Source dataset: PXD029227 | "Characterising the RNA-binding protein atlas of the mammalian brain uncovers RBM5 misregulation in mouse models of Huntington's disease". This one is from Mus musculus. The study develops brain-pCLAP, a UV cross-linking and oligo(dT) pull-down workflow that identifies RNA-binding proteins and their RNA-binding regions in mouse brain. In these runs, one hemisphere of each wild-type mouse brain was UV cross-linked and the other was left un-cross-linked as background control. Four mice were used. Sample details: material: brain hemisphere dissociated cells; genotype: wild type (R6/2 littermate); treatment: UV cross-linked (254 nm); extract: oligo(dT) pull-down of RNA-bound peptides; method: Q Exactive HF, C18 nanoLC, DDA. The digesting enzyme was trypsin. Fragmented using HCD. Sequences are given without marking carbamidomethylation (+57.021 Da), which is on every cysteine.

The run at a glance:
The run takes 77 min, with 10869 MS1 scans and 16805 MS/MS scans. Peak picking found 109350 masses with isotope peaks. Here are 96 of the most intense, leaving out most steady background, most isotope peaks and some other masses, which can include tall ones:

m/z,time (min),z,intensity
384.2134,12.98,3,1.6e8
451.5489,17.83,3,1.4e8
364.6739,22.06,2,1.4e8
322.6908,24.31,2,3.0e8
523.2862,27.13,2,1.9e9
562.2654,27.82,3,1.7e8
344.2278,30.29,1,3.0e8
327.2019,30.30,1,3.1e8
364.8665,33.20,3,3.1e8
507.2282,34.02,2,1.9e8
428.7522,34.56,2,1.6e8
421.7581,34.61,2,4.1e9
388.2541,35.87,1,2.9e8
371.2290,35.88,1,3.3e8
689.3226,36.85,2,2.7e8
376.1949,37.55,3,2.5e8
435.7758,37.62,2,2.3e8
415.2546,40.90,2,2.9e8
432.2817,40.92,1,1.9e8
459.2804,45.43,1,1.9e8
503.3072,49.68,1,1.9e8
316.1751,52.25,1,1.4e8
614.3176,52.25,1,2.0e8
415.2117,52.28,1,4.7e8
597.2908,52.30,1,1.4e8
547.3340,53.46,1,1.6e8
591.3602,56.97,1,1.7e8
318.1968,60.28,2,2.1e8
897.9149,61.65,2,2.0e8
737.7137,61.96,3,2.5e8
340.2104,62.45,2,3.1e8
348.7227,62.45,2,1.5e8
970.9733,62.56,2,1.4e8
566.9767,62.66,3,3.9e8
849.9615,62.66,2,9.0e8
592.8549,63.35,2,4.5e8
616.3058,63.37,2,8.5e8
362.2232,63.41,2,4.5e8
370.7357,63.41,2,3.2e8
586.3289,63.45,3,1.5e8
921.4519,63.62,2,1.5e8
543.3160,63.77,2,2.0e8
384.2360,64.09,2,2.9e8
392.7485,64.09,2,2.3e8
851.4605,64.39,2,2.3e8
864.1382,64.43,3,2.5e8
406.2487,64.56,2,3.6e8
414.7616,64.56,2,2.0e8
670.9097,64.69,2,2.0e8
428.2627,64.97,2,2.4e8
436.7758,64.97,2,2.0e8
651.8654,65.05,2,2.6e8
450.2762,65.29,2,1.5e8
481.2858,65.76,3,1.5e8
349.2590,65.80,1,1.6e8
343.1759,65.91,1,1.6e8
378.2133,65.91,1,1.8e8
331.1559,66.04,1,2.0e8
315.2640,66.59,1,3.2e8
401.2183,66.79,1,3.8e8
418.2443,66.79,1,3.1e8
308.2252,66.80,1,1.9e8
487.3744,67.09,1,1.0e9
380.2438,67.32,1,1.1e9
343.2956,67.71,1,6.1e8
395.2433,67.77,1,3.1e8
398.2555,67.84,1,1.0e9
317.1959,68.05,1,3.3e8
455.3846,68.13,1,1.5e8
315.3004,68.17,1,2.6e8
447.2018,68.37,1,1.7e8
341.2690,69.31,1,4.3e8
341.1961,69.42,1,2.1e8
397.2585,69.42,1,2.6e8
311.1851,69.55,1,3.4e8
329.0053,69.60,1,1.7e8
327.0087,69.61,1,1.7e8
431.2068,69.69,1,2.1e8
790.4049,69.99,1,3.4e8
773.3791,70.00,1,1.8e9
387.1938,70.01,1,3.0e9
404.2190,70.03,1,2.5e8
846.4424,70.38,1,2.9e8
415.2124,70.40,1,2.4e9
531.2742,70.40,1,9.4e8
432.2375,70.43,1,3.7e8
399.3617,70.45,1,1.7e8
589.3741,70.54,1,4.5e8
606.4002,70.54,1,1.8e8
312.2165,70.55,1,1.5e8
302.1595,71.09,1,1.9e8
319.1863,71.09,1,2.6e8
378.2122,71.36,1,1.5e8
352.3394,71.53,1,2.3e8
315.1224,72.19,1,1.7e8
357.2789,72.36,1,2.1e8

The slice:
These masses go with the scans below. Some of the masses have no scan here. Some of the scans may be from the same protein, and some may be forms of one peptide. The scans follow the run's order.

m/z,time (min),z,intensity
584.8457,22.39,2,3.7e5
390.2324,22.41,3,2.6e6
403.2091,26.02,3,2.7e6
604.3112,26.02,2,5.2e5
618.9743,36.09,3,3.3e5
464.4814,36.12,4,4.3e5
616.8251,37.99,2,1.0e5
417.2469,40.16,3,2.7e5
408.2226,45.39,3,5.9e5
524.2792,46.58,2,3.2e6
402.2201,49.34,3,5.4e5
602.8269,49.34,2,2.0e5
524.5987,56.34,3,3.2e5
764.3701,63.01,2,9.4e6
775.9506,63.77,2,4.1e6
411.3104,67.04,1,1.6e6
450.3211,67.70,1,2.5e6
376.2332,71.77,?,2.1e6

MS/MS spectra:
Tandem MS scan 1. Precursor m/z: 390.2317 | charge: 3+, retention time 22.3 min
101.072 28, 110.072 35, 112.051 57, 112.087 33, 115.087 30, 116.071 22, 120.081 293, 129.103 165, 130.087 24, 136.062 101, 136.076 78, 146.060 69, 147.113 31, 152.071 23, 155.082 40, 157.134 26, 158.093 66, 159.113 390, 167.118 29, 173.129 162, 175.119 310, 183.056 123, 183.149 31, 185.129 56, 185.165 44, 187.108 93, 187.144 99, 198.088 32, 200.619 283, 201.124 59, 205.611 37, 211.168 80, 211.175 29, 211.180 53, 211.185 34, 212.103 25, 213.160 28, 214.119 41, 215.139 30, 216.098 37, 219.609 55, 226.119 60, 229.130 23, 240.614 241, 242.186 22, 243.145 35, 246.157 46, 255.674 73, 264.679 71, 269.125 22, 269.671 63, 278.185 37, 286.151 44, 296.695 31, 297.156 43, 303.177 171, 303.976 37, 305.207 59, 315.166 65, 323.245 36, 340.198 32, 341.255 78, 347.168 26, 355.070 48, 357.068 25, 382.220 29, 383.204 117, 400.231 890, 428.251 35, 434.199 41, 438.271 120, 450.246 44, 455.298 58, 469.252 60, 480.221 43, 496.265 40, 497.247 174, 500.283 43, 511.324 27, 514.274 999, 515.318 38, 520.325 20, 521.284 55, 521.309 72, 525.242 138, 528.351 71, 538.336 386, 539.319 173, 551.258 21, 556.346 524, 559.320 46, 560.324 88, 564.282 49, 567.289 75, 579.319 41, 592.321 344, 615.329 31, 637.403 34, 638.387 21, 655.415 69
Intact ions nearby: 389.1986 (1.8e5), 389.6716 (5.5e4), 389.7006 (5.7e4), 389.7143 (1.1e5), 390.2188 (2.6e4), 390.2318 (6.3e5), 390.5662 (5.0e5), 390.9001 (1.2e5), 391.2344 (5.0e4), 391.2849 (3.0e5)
Ion assignments:
| m/z | ion |
|---|---|
| 112.09 | imm. R-NH3 |
| 155.08 | internal PG |
| 158.09 | y1-NH3 |
| 173.13 | internal TV-CO |
| 175.12 | y1 |
| 185.17 | internal LV-CO |
| 198.09 | internal NT-H2O |
| 200.62 | y4^2+ |
| 201.12 | internal TV |
| 212.10 | internal NP |
| 213.16 | internal LV |
| 214.12 | internal VN |
| 216.10 | internal NT |
| 226.12 | internal PGA |
| 229.13 | y2-NH3 |
| 242.19 | b2 |
| 246.16 | y2 |
| 269.13 | internal NPG |
| 269.67 | b5-H2O^2+ |
| 286.15 | y3-NH3 |
| 297.16 | internal VNT-H2O |
| 303.18 | y3 |
| 315.17 | internal VNT |
| 323.25 | b3-H2O |
| 341.26 | b3 |
| 382.22 | y4-H2O |
| 383.20 | y4-NH3 |
| 400.23 | y4 |
| 428.25 | internal LVNT |
| 438.27 | b4-NH3 |
| 455.30 | b4 |
| 497.25 | y5-NH3 |
| 514.27 | y5 |
| 528.35 | a5 |
| 538.34 | b5-H2O |
| 539.32 | b5-NH3 |
| 556.35 | b5 |
| 637.40 | b6-H2O |
| 638.39 | b6-NH3 |
| 655.42 | b6 |
Best match: KLVNTVNPGAR, probability 0.99

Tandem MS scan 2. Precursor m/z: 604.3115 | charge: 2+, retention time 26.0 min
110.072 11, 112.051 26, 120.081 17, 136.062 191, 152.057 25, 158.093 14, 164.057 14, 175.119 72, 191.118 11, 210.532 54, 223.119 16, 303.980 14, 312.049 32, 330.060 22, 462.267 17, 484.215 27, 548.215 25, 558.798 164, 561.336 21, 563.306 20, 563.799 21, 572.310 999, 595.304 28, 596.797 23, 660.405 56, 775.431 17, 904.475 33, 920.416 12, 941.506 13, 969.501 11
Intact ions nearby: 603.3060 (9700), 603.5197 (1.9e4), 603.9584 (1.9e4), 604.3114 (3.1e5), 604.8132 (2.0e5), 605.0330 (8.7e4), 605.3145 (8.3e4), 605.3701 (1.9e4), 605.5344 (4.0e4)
Ion assignments:
| m/z | ion |
|---|---|
| 158.09 | y1-NH3 |
| 175.12 | y1 |
| 462.27 | y4 |
| 484.22 | b4-CH4SO |
| 548.22 | b4 |
| 561.34 | y5 |
| 572.31 | precursor-CH4SO^2+ |
| 595.30 | precursor-H2O^2+ |
| 660.41 | y6 |
| 775.43 | y7 |
| 904.48 | y8 |
| 920.42 | b8 |
| 969.50 | b9-CH4SO |
Best match: M(+15.99)REDVVSSIR, probability 0.90

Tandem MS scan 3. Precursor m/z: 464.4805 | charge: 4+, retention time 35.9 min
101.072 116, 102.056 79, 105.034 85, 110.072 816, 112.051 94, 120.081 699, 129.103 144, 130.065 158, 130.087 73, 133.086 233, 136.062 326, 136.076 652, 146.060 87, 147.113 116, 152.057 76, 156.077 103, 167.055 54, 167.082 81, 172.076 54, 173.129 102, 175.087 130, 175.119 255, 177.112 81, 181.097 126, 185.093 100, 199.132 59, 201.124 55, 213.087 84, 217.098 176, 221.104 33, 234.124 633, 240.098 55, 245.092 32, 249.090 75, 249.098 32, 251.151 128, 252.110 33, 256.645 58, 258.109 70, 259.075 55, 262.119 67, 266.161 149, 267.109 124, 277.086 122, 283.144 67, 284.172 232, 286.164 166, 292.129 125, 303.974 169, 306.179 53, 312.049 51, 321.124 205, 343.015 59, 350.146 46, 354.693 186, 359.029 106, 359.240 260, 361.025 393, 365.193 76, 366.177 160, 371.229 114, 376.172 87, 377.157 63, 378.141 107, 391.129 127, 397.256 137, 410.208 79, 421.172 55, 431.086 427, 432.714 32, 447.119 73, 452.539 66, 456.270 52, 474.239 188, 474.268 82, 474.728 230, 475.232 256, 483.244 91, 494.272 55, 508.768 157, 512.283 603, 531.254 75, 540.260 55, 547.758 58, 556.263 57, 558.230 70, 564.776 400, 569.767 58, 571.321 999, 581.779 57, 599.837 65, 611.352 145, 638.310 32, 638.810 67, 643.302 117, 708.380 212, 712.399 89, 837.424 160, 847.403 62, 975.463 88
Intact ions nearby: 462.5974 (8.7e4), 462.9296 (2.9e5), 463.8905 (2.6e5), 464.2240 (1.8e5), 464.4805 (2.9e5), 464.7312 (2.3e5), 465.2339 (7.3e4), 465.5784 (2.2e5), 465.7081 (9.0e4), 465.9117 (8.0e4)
Ion assignments:
| m/z | ion |
|---|---|
| 101.07 | imm. Q |
| 102.06 | imm. E |
| 110.07 | imm. H |
| 129.10 | y1-H2O |
| 130.09 | y1-NH3 |
| 147.11 | y1 |
| 199.13 | y3^2+ |
| 213.09 | b2-CH4SO |
| 249.09 | a2 |
| 256.65 | y4^2+ |
| 259.08 | b2-H2O |
| 266.16 | y2-H2O |
| 277.09 | b2 |
| 284.17 | y2 |
| 306.18 | y5^2+ |
| 397.26 | y3 |
| 494.27 | y4-H2O |
| 512.28 | y4 |
| 611.35 | y5 |
| 712.40 | y6 |
Best match: M(+15.99)ESSINHISQTVDIHK, probability 0.90

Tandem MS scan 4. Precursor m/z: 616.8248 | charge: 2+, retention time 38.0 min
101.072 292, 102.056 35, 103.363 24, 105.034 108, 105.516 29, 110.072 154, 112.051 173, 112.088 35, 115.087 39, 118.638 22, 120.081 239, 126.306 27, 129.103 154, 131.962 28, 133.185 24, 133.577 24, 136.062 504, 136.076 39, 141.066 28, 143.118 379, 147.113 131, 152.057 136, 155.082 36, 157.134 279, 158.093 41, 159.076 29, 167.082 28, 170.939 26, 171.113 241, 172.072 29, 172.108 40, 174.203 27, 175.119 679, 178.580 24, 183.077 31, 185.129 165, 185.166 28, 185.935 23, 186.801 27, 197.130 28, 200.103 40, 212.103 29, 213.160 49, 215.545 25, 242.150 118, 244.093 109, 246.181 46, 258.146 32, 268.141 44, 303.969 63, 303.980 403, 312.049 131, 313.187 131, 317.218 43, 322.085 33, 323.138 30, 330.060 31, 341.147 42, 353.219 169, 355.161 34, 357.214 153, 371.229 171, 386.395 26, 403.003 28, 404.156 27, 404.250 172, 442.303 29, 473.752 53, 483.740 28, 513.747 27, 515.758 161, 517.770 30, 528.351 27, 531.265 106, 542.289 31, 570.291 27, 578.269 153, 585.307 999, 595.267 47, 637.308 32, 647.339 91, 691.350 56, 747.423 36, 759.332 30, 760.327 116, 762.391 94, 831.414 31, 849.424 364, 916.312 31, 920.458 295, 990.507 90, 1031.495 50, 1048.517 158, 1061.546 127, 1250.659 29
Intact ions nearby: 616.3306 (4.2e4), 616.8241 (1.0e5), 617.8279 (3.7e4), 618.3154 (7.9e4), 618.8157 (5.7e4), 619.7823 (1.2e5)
Ion assignments:
| m/z | ion |
|---|---|
| 101.07 | imm. Q |
| 112.09 | imm. R-NH3 |
| 157.13 | a2 |
| 158.09 | y1-NH3 |
| 175.12 | y1 |
| 185.13 | b2 |
| 313.19 | b3 |
| 404.16 | internal NAW(+31.99) |
| 515.76 | y9-H2O^2+ |
| 542.29 | b6 |
| 578.27 | y4 |
| 691.35 | y5 |
| 762.39 | y6 |
| 831.41 | y7-H2O |
| 849.42 | y7 |
| 920.46 | y8 |
| 1031.50 | y9-NH3 |
| 1048.52 | y9 |
Best match: ALQASALNAW(+31.99)R, probability 0.85

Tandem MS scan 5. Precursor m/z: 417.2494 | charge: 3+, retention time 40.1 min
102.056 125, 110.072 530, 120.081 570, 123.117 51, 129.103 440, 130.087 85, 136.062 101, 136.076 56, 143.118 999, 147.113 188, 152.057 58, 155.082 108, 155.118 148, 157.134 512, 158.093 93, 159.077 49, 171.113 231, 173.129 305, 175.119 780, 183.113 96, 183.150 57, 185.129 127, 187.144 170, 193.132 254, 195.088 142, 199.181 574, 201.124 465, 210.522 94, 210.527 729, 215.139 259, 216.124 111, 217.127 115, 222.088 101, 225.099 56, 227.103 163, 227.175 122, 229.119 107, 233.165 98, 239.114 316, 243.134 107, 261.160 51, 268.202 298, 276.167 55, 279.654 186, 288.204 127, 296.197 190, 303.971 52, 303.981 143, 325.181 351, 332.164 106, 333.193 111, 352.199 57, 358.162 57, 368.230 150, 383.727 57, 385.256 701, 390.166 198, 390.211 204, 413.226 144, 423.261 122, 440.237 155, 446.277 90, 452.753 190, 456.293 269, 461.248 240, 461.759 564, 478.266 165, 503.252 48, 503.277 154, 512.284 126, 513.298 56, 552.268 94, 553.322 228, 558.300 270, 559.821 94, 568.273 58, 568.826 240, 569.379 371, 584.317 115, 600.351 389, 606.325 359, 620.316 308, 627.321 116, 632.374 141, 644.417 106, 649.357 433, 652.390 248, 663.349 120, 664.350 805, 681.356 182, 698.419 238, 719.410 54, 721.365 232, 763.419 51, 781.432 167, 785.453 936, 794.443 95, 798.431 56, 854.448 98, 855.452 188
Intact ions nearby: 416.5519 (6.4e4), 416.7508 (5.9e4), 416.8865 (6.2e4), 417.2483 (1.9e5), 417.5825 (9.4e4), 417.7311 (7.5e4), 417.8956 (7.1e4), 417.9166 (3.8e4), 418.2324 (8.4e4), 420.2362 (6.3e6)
Ion assignments:
| m/z | ion |
|---|---|
| 102.06 | imm. E |
| 110.07 | imm. H |
| 158.09 | y1-NH3 |
| 175.12 | y1 |
| 193.13 | y3^2+ |
| 199.18 | a2 |
| 227.18 | b2 |
| 288.20 | y2 |
| 352.20 | internal LTH |
| 368.23 | y3-NH3 |
| 385.26 | y3 |
| 452.75 | y8-H2O^2+ |
| 456.29 | y4 |
| 461.76 | y8^2+ |
| 503.28 | y9-H2O^2+ |
| 512.28 | y9^2+ |
| 559.82 | y10-H2O^2+ |
| 568.83 | y10^2+ |
| 569.38 | y5 |
| 663.35 | b6-H2O |
| 681.36 | b6 |
| 698.42 | y6 |
| 785.45 | y7 |
| 794.44 | b7 |
Best match: ILTHSELAPLR, probability 0.99
Likely interfering peptide: LEDLEVIQHR (3+, m/z 417.90): b2 243.13, b3 358.16, y3 440.24, y4 553.32, y5 652.39, y6 781.43

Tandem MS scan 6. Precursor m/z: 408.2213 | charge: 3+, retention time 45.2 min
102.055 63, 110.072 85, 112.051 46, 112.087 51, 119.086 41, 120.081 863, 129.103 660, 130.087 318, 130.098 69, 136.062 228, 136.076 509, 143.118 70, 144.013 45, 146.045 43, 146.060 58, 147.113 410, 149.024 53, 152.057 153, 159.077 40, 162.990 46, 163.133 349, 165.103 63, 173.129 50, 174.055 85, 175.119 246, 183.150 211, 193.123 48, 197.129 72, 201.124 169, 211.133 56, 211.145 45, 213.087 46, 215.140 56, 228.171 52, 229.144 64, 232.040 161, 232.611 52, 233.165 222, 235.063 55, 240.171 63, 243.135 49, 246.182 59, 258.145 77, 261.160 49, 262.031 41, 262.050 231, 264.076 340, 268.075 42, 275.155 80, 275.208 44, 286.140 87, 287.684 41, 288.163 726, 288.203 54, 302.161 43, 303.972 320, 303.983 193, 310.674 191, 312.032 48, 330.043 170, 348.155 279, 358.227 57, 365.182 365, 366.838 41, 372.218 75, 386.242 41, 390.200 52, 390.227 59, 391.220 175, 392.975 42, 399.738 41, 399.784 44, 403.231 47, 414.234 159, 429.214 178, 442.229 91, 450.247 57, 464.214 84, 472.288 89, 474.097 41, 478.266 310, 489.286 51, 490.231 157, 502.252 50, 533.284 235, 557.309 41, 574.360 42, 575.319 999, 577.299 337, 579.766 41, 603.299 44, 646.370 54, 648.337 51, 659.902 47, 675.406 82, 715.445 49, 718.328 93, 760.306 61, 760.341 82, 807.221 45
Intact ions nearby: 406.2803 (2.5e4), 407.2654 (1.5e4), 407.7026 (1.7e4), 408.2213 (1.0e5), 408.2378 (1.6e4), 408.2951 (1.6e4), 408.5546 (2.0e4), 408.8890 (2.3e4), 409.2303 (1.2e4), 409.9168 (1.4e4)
Ion assignments:
| m/z | ion |
|---|---|
| 129.10 | y1-H2O |
| 130.09 | y1-NH3 |
| 136.08 | imm. Y |
| 147.11 | y1 |
| 232.61 | b4^2+ |
| 286.14 | internal GDL |
| 288.16 | y4^2+ |
| 348.16 | y2-NH3 |
| 365.18 | y2 |
| 414.23 | internal KGDL |
| 429.21 | internal PLW(+31.99) |
| 464.21 | b4 |
| 478.27 | y3 |
| 557.31 | y4-H2O |
| 575.32 | y4 |
| 577.30 | b5 |
| 648.34 | b6 |
Best match: YKGDLAPLW(+31.99)K, probability 0.90

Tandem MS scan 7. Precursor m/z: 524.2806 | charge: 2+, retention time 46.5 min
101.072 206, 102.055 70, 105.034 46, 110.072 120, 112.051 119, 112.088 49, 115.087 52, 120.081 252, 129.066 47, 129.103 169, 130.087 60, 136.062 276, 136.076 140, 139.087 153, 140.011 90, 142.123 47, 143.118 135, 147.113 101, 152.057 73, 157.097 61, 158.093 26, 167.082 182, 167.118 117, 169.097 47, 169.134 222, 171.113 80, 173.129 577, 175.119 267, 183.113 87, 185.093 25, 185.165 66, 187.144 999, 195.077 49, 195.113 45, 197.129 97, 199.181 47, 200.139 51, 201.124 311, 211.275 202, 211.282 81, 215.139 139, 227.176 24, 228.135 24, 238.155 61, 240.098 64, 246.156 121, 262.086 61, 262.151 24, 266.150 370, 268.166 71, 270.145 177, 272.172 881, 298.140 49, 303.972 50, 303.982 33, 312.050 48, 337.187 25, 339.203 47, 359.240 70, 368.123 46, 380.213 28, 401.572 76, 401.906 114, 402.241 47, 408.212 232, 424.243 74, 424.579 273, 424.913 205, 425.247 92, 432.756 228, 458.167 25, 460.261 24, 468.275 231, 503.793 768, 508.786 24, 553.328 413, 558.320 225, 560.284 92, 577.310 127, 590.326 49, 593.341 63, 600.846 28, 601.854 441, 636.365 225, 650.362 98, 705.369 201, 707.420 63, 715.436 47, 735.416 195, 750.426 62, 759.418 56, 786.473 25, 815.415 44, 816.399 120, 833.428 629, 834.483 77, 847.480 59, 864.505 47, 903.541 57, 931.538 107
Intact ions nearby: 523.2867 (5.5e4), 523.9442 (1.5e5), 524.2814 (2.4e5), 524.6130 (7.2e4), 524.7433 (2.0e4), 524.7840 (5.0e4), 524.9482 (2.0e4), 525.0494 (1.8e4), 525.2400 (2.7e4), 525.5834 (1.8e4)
Ion assignments:
| m/z | ion |
|---|---|
| 101.07 | imm. Q |
| 112.09 | imm. R-NH3 |
| 158.09 | y1-NH3 |
| 175.12 | y1 |
| 187.14 | a2 |
| 197.13 | b2-H2O |
| 215.14 | b2 |
| 246.16 | y2 |
| 359.24 | y3 |
| 560.28 | y4-NH3 |
| 577.31 | y4 |
| 705.37 | y5 |
| 816.40 | y6-NH3 |
| 833.43 | y6 |
Best match: TIQQW(+31.99)LAR, probability 0.90

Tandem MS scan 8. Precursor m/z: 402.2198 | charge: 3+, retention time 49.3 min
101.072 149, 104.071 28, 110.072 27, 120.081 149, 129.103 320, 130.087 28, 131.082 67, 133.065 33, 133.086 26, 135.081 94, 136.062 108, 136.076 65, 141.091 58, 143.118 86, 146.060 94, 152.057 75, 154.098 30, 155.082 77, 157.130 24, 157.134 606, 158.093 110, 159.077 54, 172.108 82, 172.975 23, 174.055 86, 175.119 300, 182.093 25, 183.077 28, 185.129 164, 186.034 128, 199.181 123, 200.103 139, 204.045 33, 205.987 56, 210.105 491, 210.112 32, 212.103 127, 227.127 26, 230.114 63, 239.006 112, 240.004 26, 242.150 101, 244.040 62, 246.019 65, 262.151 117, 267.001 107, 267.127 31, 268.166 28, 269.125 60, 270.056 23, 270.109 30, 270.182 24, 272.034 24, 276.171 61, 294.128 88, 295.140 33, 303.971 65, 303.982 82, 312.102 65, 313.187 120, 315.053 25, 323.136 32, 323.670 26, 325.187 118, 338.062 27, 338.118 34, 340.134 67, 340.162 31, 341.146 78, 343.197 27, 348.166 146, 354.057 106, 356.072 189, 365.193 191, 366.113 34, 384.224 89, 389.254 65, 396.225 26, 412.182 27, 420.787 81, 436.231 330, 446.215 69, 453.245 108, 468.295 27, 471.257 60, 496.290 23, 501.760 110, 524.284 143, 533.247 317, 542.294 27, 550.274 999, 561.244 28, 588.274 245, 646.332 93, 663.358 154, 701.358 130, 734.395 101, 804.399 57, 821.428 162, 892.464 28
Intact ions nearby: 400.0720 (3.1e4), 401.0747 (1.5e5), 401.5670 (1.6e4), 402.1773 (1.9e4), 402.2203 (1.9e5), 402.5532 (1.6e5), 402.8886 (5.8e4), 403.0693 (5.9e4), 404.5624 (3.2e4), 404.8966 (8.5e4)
Compared with scan 4, this peptide measures about 28.00 Da lighter. Shared peaks include scan 4's b2, b3, b6 and y1. Moved by the same mass: scan 4's y4 to 550.27, y5 to 663.36, y6 to 734.40, y7 to 821.43, y8 to 892.46.
Ion assignments:
| m/z | ion |
|---|---|
| 101.07 | imm. Q |
| 131.08 | internal AS-CO |
| 157.13 | a2 |
| 158.09 | y1-NH3 |
| 159.08 | internal AS |
| 172.11 | internal QA-CO |
| 175.12 | y1 |
| 185.13 | b2 |
| 200.10 | internal QA |
| 210.11 | y3-NH3^2+ |
| 212.10 | internal ASA-H2O |
| 230.11 | internal ASA |
| 242.15 | internal LQ |
| 267.13 | y4-NH3^2+ |
| 313.19 | b3 |
| 323.67 | y5-NH3^2+ |
| 343.20 | internal ASAL |
| 348.17 | y2-NH3 |
| 365.19 | y2 |
| 384.22 | b4 |
| 436.23 | y3 |
| 453.25 | b5-H2O |
| 471.26 | b5 |
| 501.76 | y9-H2O^2+ |
| 524.28 | b6-H2O |
| 533.25 | y4-NH3 |
| 542.29 | b6 |
| 550.27 | y4 |
| 646.33 | y5-NH3 |
| 663.36 | y5 |
| 734.40 | y6 |
| 804.40 | y7-NH3 |
| 821.43 | y7 |
| 892.46 | y8 |
Best match: ALQASALNAW(+3.99)R, probability 0.90

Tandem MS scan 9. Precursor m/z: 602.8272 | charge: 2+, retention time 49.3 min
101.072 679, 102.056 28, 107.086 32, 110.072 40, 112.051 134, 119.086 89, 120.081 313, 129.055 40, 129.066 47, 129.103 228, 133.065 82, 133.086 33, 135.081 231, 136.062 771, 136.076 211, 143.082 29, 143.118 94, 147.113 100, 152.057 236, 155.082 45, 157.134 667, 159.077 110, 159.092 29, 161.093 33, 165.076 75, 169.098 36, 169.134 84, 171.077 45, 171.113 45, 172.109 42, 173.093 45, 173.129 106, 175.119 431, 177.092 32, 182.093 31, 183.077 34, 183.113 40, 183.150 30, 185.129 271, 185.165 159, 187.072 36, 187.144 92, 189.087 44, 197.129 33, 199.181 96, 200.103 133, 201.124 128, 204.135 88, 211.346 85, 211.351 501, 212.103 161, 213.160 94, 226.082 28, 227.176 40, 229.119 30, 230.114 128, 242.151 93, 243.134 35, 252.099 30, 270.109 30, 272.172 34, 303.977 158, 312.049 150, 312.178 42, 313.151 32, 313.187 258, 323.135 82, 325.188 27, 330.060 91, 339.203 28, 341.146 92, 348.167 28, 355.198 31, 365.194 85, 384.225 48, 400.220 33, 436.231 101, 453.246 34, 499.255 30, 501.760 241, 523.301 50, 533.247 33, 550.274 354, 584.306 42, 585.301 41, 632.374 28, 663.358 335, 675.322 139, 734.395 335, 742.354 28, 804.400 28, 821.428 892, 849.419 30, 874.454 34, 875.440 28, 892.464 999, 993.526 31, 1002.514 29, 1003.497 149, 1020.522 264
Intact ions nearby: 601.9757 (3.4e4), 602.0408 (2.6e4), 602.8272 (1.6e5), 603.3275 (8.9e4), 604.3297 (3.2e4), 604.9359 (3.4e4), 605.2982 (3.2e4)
Same neutral mass as scan 8, at another charge and at about the same time. Shared peaks include that scan's y1, y2, y3, y4, y5, y6, y7 and y8.
Ion assignments:
| m/z | ion |
|---|---|
| 101.07 | imm. Q |
| 157.13 | a2 |
| 159.08 | internal AS |
| 159.09 | imm. W |
| 172.11 | internal QA-CO |
| 175.12 | y1 |
| 185.13 | b2 |
| 200.10 | internal QA |
| 212.10 | internal ASA-H2O |
| 230.11 | internal ASA |
| 242.15 | internal LQ |
| 313.19 | b3 |
| 348.17 | y2-NH3 |
| 365.19 | y2 |
| 384.23 | b4 |
| 400.22 | internal LQAS |
| 436.23 | y3 |
| 453.25 | b5-H2O |
| 501.76 | y9-H2O^2+ |
| 533.25 | y4-NH3 |
| 550.27 | y4 |
| 663.36 | y5 |
| 734.40 | y6 |
| 804.40 | y7-NH3 |
| 821.43 | y7 |
| 874.45 | y8-H2O |
| 875.44 | y8-NH3 |
| 892.46 | y8 |
| 1002.51 | y9-H2O |
| 1003.50 | y9-NH3 |
| 1020.52 | y9 |
Best match: ALQASALNAW(+3.99)R, probability 0.90

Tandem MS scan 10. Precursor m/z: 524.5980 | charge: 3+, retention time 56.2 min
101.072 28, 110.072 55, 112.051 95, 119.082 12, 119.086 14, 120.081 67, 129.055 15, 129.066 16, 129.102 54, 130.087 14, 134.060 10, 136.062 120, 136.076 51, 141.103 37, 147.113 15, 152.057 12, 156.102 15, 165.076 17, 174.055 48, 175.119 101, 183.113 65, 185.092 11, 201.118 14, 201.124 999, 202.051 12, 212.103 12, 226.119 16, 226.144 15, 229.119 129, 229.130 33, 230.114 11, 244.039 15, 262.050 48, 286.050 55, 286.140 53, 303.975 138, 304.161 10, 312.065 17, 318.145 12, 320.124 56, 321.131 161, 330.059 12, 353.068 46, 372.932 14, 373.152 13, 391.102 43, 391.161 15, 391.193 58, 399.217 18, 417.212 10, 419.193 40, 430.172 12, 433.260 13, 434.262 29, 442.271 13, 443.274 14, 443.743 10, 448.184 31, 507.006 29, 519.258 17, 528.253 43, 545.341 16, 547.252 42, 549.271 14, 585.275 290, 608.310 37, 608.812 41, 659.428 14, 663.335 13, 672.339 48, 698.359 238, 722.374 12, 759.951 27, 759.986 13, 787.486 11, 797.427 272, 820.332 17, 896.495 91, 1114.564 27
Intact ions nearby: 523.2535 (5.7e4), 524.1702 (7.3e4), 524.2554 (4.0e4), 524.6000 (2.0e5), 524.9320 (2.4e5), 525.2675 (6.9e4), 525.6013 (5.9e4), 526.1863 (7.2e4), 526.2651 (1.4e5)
Ion assignments:
| m/z | ion |
|---|---|
| 101.07 | internal GA-CO |
| 110.07 | imm. H |
| 129.07 | internal GA |
| 175.12 | y1 |
| 201.12 | a2 |
| 212.10 | internal GAT-H2O |
| 229.12 | b2 |
| 230.11 | internal GAT |
| 286.14 | b3 |
| 304.16 | y2 |
| 318.15 | internal W(+31.99)V |
| 320.12 | internal TW(+31.99) |
| 373.15 | internal ATW(+31.99)-H2O |
| 391.16 | internal ATW(+31.99) |
| 391.19 | y3 |
| 399.22 | y7^2+ |
| 417.21 | internal W(+31.99)VV |
| 419.19 | internal TW(+31.99)V |
| 448.18 | internal GATW(+31.99) |
| 528.25 | y4 |
| 549.27 | y9-NH3^2+ |
| 585.28 | y5 |
| 608.31 | y10^2+ |
| 608.81 | y10^2+ M+1 |
| 663.34 | y12-H2O^2+ |
| 672.34 | y12^2+ |
| 698.36 | y6 |
| 797.43 | y7 |
| 896.50 | y8 |
| 1114.56 | y9 |
Best match: DLGATW(+31.99)VVLGHSER, probability 0.90

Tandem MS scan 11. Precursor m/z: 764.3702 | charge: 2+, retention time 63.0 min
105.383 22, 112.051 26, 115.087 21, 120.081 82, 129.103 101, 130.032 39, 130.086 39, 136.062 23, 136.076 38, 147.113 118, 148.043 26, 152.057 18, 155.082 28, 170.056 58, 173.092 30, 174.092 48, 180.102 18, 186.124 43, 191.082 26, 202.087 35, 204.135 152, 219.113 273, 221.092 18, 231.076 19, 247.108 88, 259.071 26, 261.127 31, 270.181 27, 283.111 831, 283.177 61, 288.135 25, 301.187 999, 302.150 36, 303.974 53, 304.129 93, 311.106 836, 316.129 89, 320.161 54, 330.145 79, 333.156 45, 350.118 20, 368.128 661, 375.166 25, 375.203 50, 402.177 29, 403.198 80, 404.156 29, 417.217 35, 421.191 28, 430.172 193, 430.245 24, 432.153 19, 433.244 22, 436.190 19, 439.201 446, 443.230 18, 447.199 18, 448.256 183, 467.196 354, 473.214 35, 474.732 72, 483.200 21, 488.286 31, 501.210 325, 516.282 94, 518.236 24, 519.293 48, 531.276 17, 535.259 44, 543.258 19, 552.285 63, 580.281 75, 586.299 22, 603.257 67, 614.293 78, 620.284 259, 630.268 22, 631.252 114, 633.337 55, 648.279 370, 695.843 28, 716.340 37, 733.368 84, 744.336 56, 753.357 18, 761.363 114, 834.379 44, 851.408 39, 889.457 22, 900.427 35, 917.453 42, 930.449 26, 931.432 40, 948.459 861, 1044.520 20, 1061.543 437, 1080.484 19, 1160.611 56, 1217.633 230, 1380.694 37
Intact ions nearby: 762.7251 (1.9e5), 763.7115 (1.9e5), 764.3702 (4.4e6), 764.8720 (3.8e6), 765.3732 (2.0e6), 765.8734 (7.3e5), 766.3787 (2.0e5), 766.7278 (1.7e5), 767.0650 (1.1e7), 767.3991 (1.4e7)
Ion assignments:
| m/z | ion |
|---|---|
| 120.08 | imm. F |
| 129.10 | y1-H2O |
| 130.09 | y1-NH3 |
| 136.08 | imm. Y |
| 147.11 | y1 |
| 155.08 | internal PG |
| 186.12 | y2-H2O |
| 204.14 | y2 |
| 219.11 | internal AF |
| 221.09 | internal YG |
| 247.11 | b2-CH4SO |
| 270.18 | internal GVL |
| 283.11 | a2 |
| 283.18 | y3-H2O |
| 288.14 | internal PW(+31.99)-CO |
| 301.19 | y3 |
| 302.15 | internal FPG |
| 304.13 | b3-CH4SO |
| 311.11 | b2 |
| 316.13 | internal PW(+31.99) |
| 320.16 | internal YGV |
| 333.16 | internal NAF |
| 350.12 | b3-H2O |
| 368.13 | b3 |
| 403.20 | b4-CH4SO |
| 404.16 | internal W(+31.99)NA |
| 430.17 | internal PW(+31.99)N |
| 430.25 | y4-H2O |
| 433.24 | internal YGVL |
| 439.20 | a4 |
| 448.26 | y4 |
| 467.20 | b4 |
| 474.73 | y8^2+ |
| 501.21 | internal PW(+31.99)NA |
| 516.28 | b5-CH4SO |
| 519.29 | y5 |
| 531.28 | y9^2+ |
| 543.26 | internal LPW(+31.99)N |
| 552.29 | a5 |
| 580.28 | b5 |
| 633.34 | y6 |
| 648.28 | internal PW(+31.99)NAF |
| 834.38 | y7-NH3 |
| 851.41 | y7 |
| 931.43 | y8-NH3 |
| 948.46 | y8 |
| 1044.52 | y9-NH3 |
| 1061.54 | y9 |
| 1080.48 | b9 |
| 1160.61 | y10 |
| 1217.63 | y11 |
| 1380.69 | y12 |
Best match: M(+15.99)YGVLPW(+31.99)NAFPGK, probability 0.90

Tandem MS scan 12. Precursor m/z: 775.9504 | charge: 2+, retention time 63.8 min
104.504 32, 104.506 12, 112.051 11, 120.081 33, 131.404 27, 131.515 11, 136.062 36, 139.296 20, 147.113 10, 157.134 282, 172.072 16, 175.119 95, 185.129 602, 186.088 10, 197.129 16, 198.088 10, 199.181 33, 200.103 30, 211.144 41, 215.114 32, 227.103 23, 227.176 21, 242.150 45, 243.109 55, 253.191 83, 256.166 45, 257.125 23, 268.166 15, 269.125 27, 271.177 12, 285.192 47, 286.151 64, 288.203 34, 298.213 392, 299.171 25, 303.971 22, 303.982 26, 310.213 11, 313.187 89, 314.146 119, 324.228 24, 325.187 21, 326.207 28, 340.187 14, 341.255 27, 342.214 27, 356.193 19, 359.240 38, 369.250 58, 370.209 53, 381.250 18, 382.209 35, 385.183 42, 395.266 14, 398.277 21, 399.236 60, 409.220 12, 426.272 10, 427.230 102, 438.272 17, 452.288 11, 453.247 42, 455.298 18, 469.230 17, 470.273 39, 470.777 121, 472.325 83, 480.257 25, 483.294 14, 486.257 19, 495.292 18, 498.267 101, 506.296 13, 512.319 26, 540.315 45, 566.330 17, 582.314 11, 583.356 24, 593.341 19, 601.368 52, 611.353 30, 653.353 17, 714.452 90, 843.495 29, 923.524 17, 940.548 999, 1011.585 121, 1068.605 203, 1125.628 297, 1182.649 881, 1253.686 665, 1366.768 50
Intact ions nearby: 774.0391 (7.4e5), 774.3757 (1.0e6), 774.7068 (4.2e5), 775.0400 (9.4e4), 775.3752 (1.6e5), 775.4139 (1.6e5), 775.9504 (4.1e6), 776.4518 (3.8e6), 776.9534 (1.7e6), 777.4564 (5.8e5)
Ion assignments:
| m/z | ion |
|---|---|
| 157.13 | a2 |
| 172.07 | internal GGG |
| 175.12 | y1 |
| 185.13 | b2 |
| 186.09 | internal AGG |
| 199.18 | internal LI-CO |
| 227.10 | internal PE |
| 227.18 | internal LI |
| 242.15 | internal IAG |
| 243.11 | internal AGGG |
| 271.18 | y2-NH3 |
| 288.20 | y2 |
| 298.21 | b3 |
| 299.17 | internal IAGG |
| 340.19 | internal PEI |
| 341.26 | a4 |
| 342.21 | y3-NH3 |
| 359.24 | y3 |
| 369.25 | b4 |
| 398.28 | a5 |
| 426.27 | b5 |
| 455.30 | y4-NH3 |
| 469.23 | internal PEIE |
| 470.78 | y8^2+ |
| 472.33 | y4 |
| 483.29 | b6 |
| 506.30 | y9^2+ |
| 512.32 | a7 |
| 540.32 | b7 |
| 582.31 | internal PEIEL |
| 583.36 | y5-H2O |
| 593.34 | b8-H2O |
| 601.37 | y5 |
| 611.35 | b8 |
| 653.35 | internal PEIELA |
| 714.45 | y6 |
| 843.50 | y7 |
| 923.52 | y8-NH3 |
| 940.55 | y8 |
| 1011.59 | y9 |
| 1068.61 | y10 |
| 1125.63 | y11 |
| 1182.65 | y12 |
| 1253.69 | y13 |
| 1366.77 | y14 |
Best match: ALIAGGGAPEIELALR, probability 0.99

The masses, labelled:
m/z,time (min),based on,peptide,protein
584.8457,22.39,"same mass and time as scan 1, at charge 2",KLVNTVNPGAR,Upf1
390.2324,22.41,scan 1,KLVNTVNPGAR,Upf1
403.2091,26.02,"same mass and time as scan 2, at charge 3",M(+15.99)REDVVSSIR,Tomm5
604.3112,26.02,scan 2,M(+15.99)REDVVSSIR,Tomm5
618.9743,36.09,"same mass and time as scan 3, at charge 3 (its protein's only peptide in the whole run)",M(+15.99)ESSINHISQTVDIHK,Abi1 (or a close relative) (rests on one peptide)
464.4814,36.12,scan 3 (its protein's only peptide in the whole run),M(+15.99)ESSINHISQTVDIHK,Abi1 (or a close relative) (rests on one peptide)
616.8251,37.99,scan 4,ALQASALNAW(+31.99)R,Aldoc
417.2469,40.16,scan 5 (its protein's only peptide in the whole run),ILTHSELAPLR,Sparcl1 (rests on one peptide)
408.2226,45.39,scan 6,YKGDLAPLW(+31.99)K,Upf1
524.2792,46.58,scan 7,TIQQW(+31.99)LAR,Brinp1
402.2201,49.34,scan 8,ALQASALNAW(+3.99)R,Aldoc
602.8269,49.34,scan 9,ALQASALNAW(+3.99)R,Aldoc
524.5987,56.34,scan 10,DLGATW(+31.99)VVLGHSER,Tpi1
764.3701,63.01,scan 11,M(+15.99)YGVLPW(+31.99)NAFPGK,Plp1
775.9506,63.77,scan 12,ALIAGGGAPEIELALR,Cct4
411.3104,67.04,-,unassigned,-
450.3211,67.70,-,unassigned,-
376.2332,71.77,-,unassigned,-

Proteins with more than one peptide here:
- Scans 1 and 6: 2 peptides of Regulator of nonsense transcripts 1 (Upf1, Q9EPU0). These scans cover residues 372-381 and 924-934 of its 1124 residues.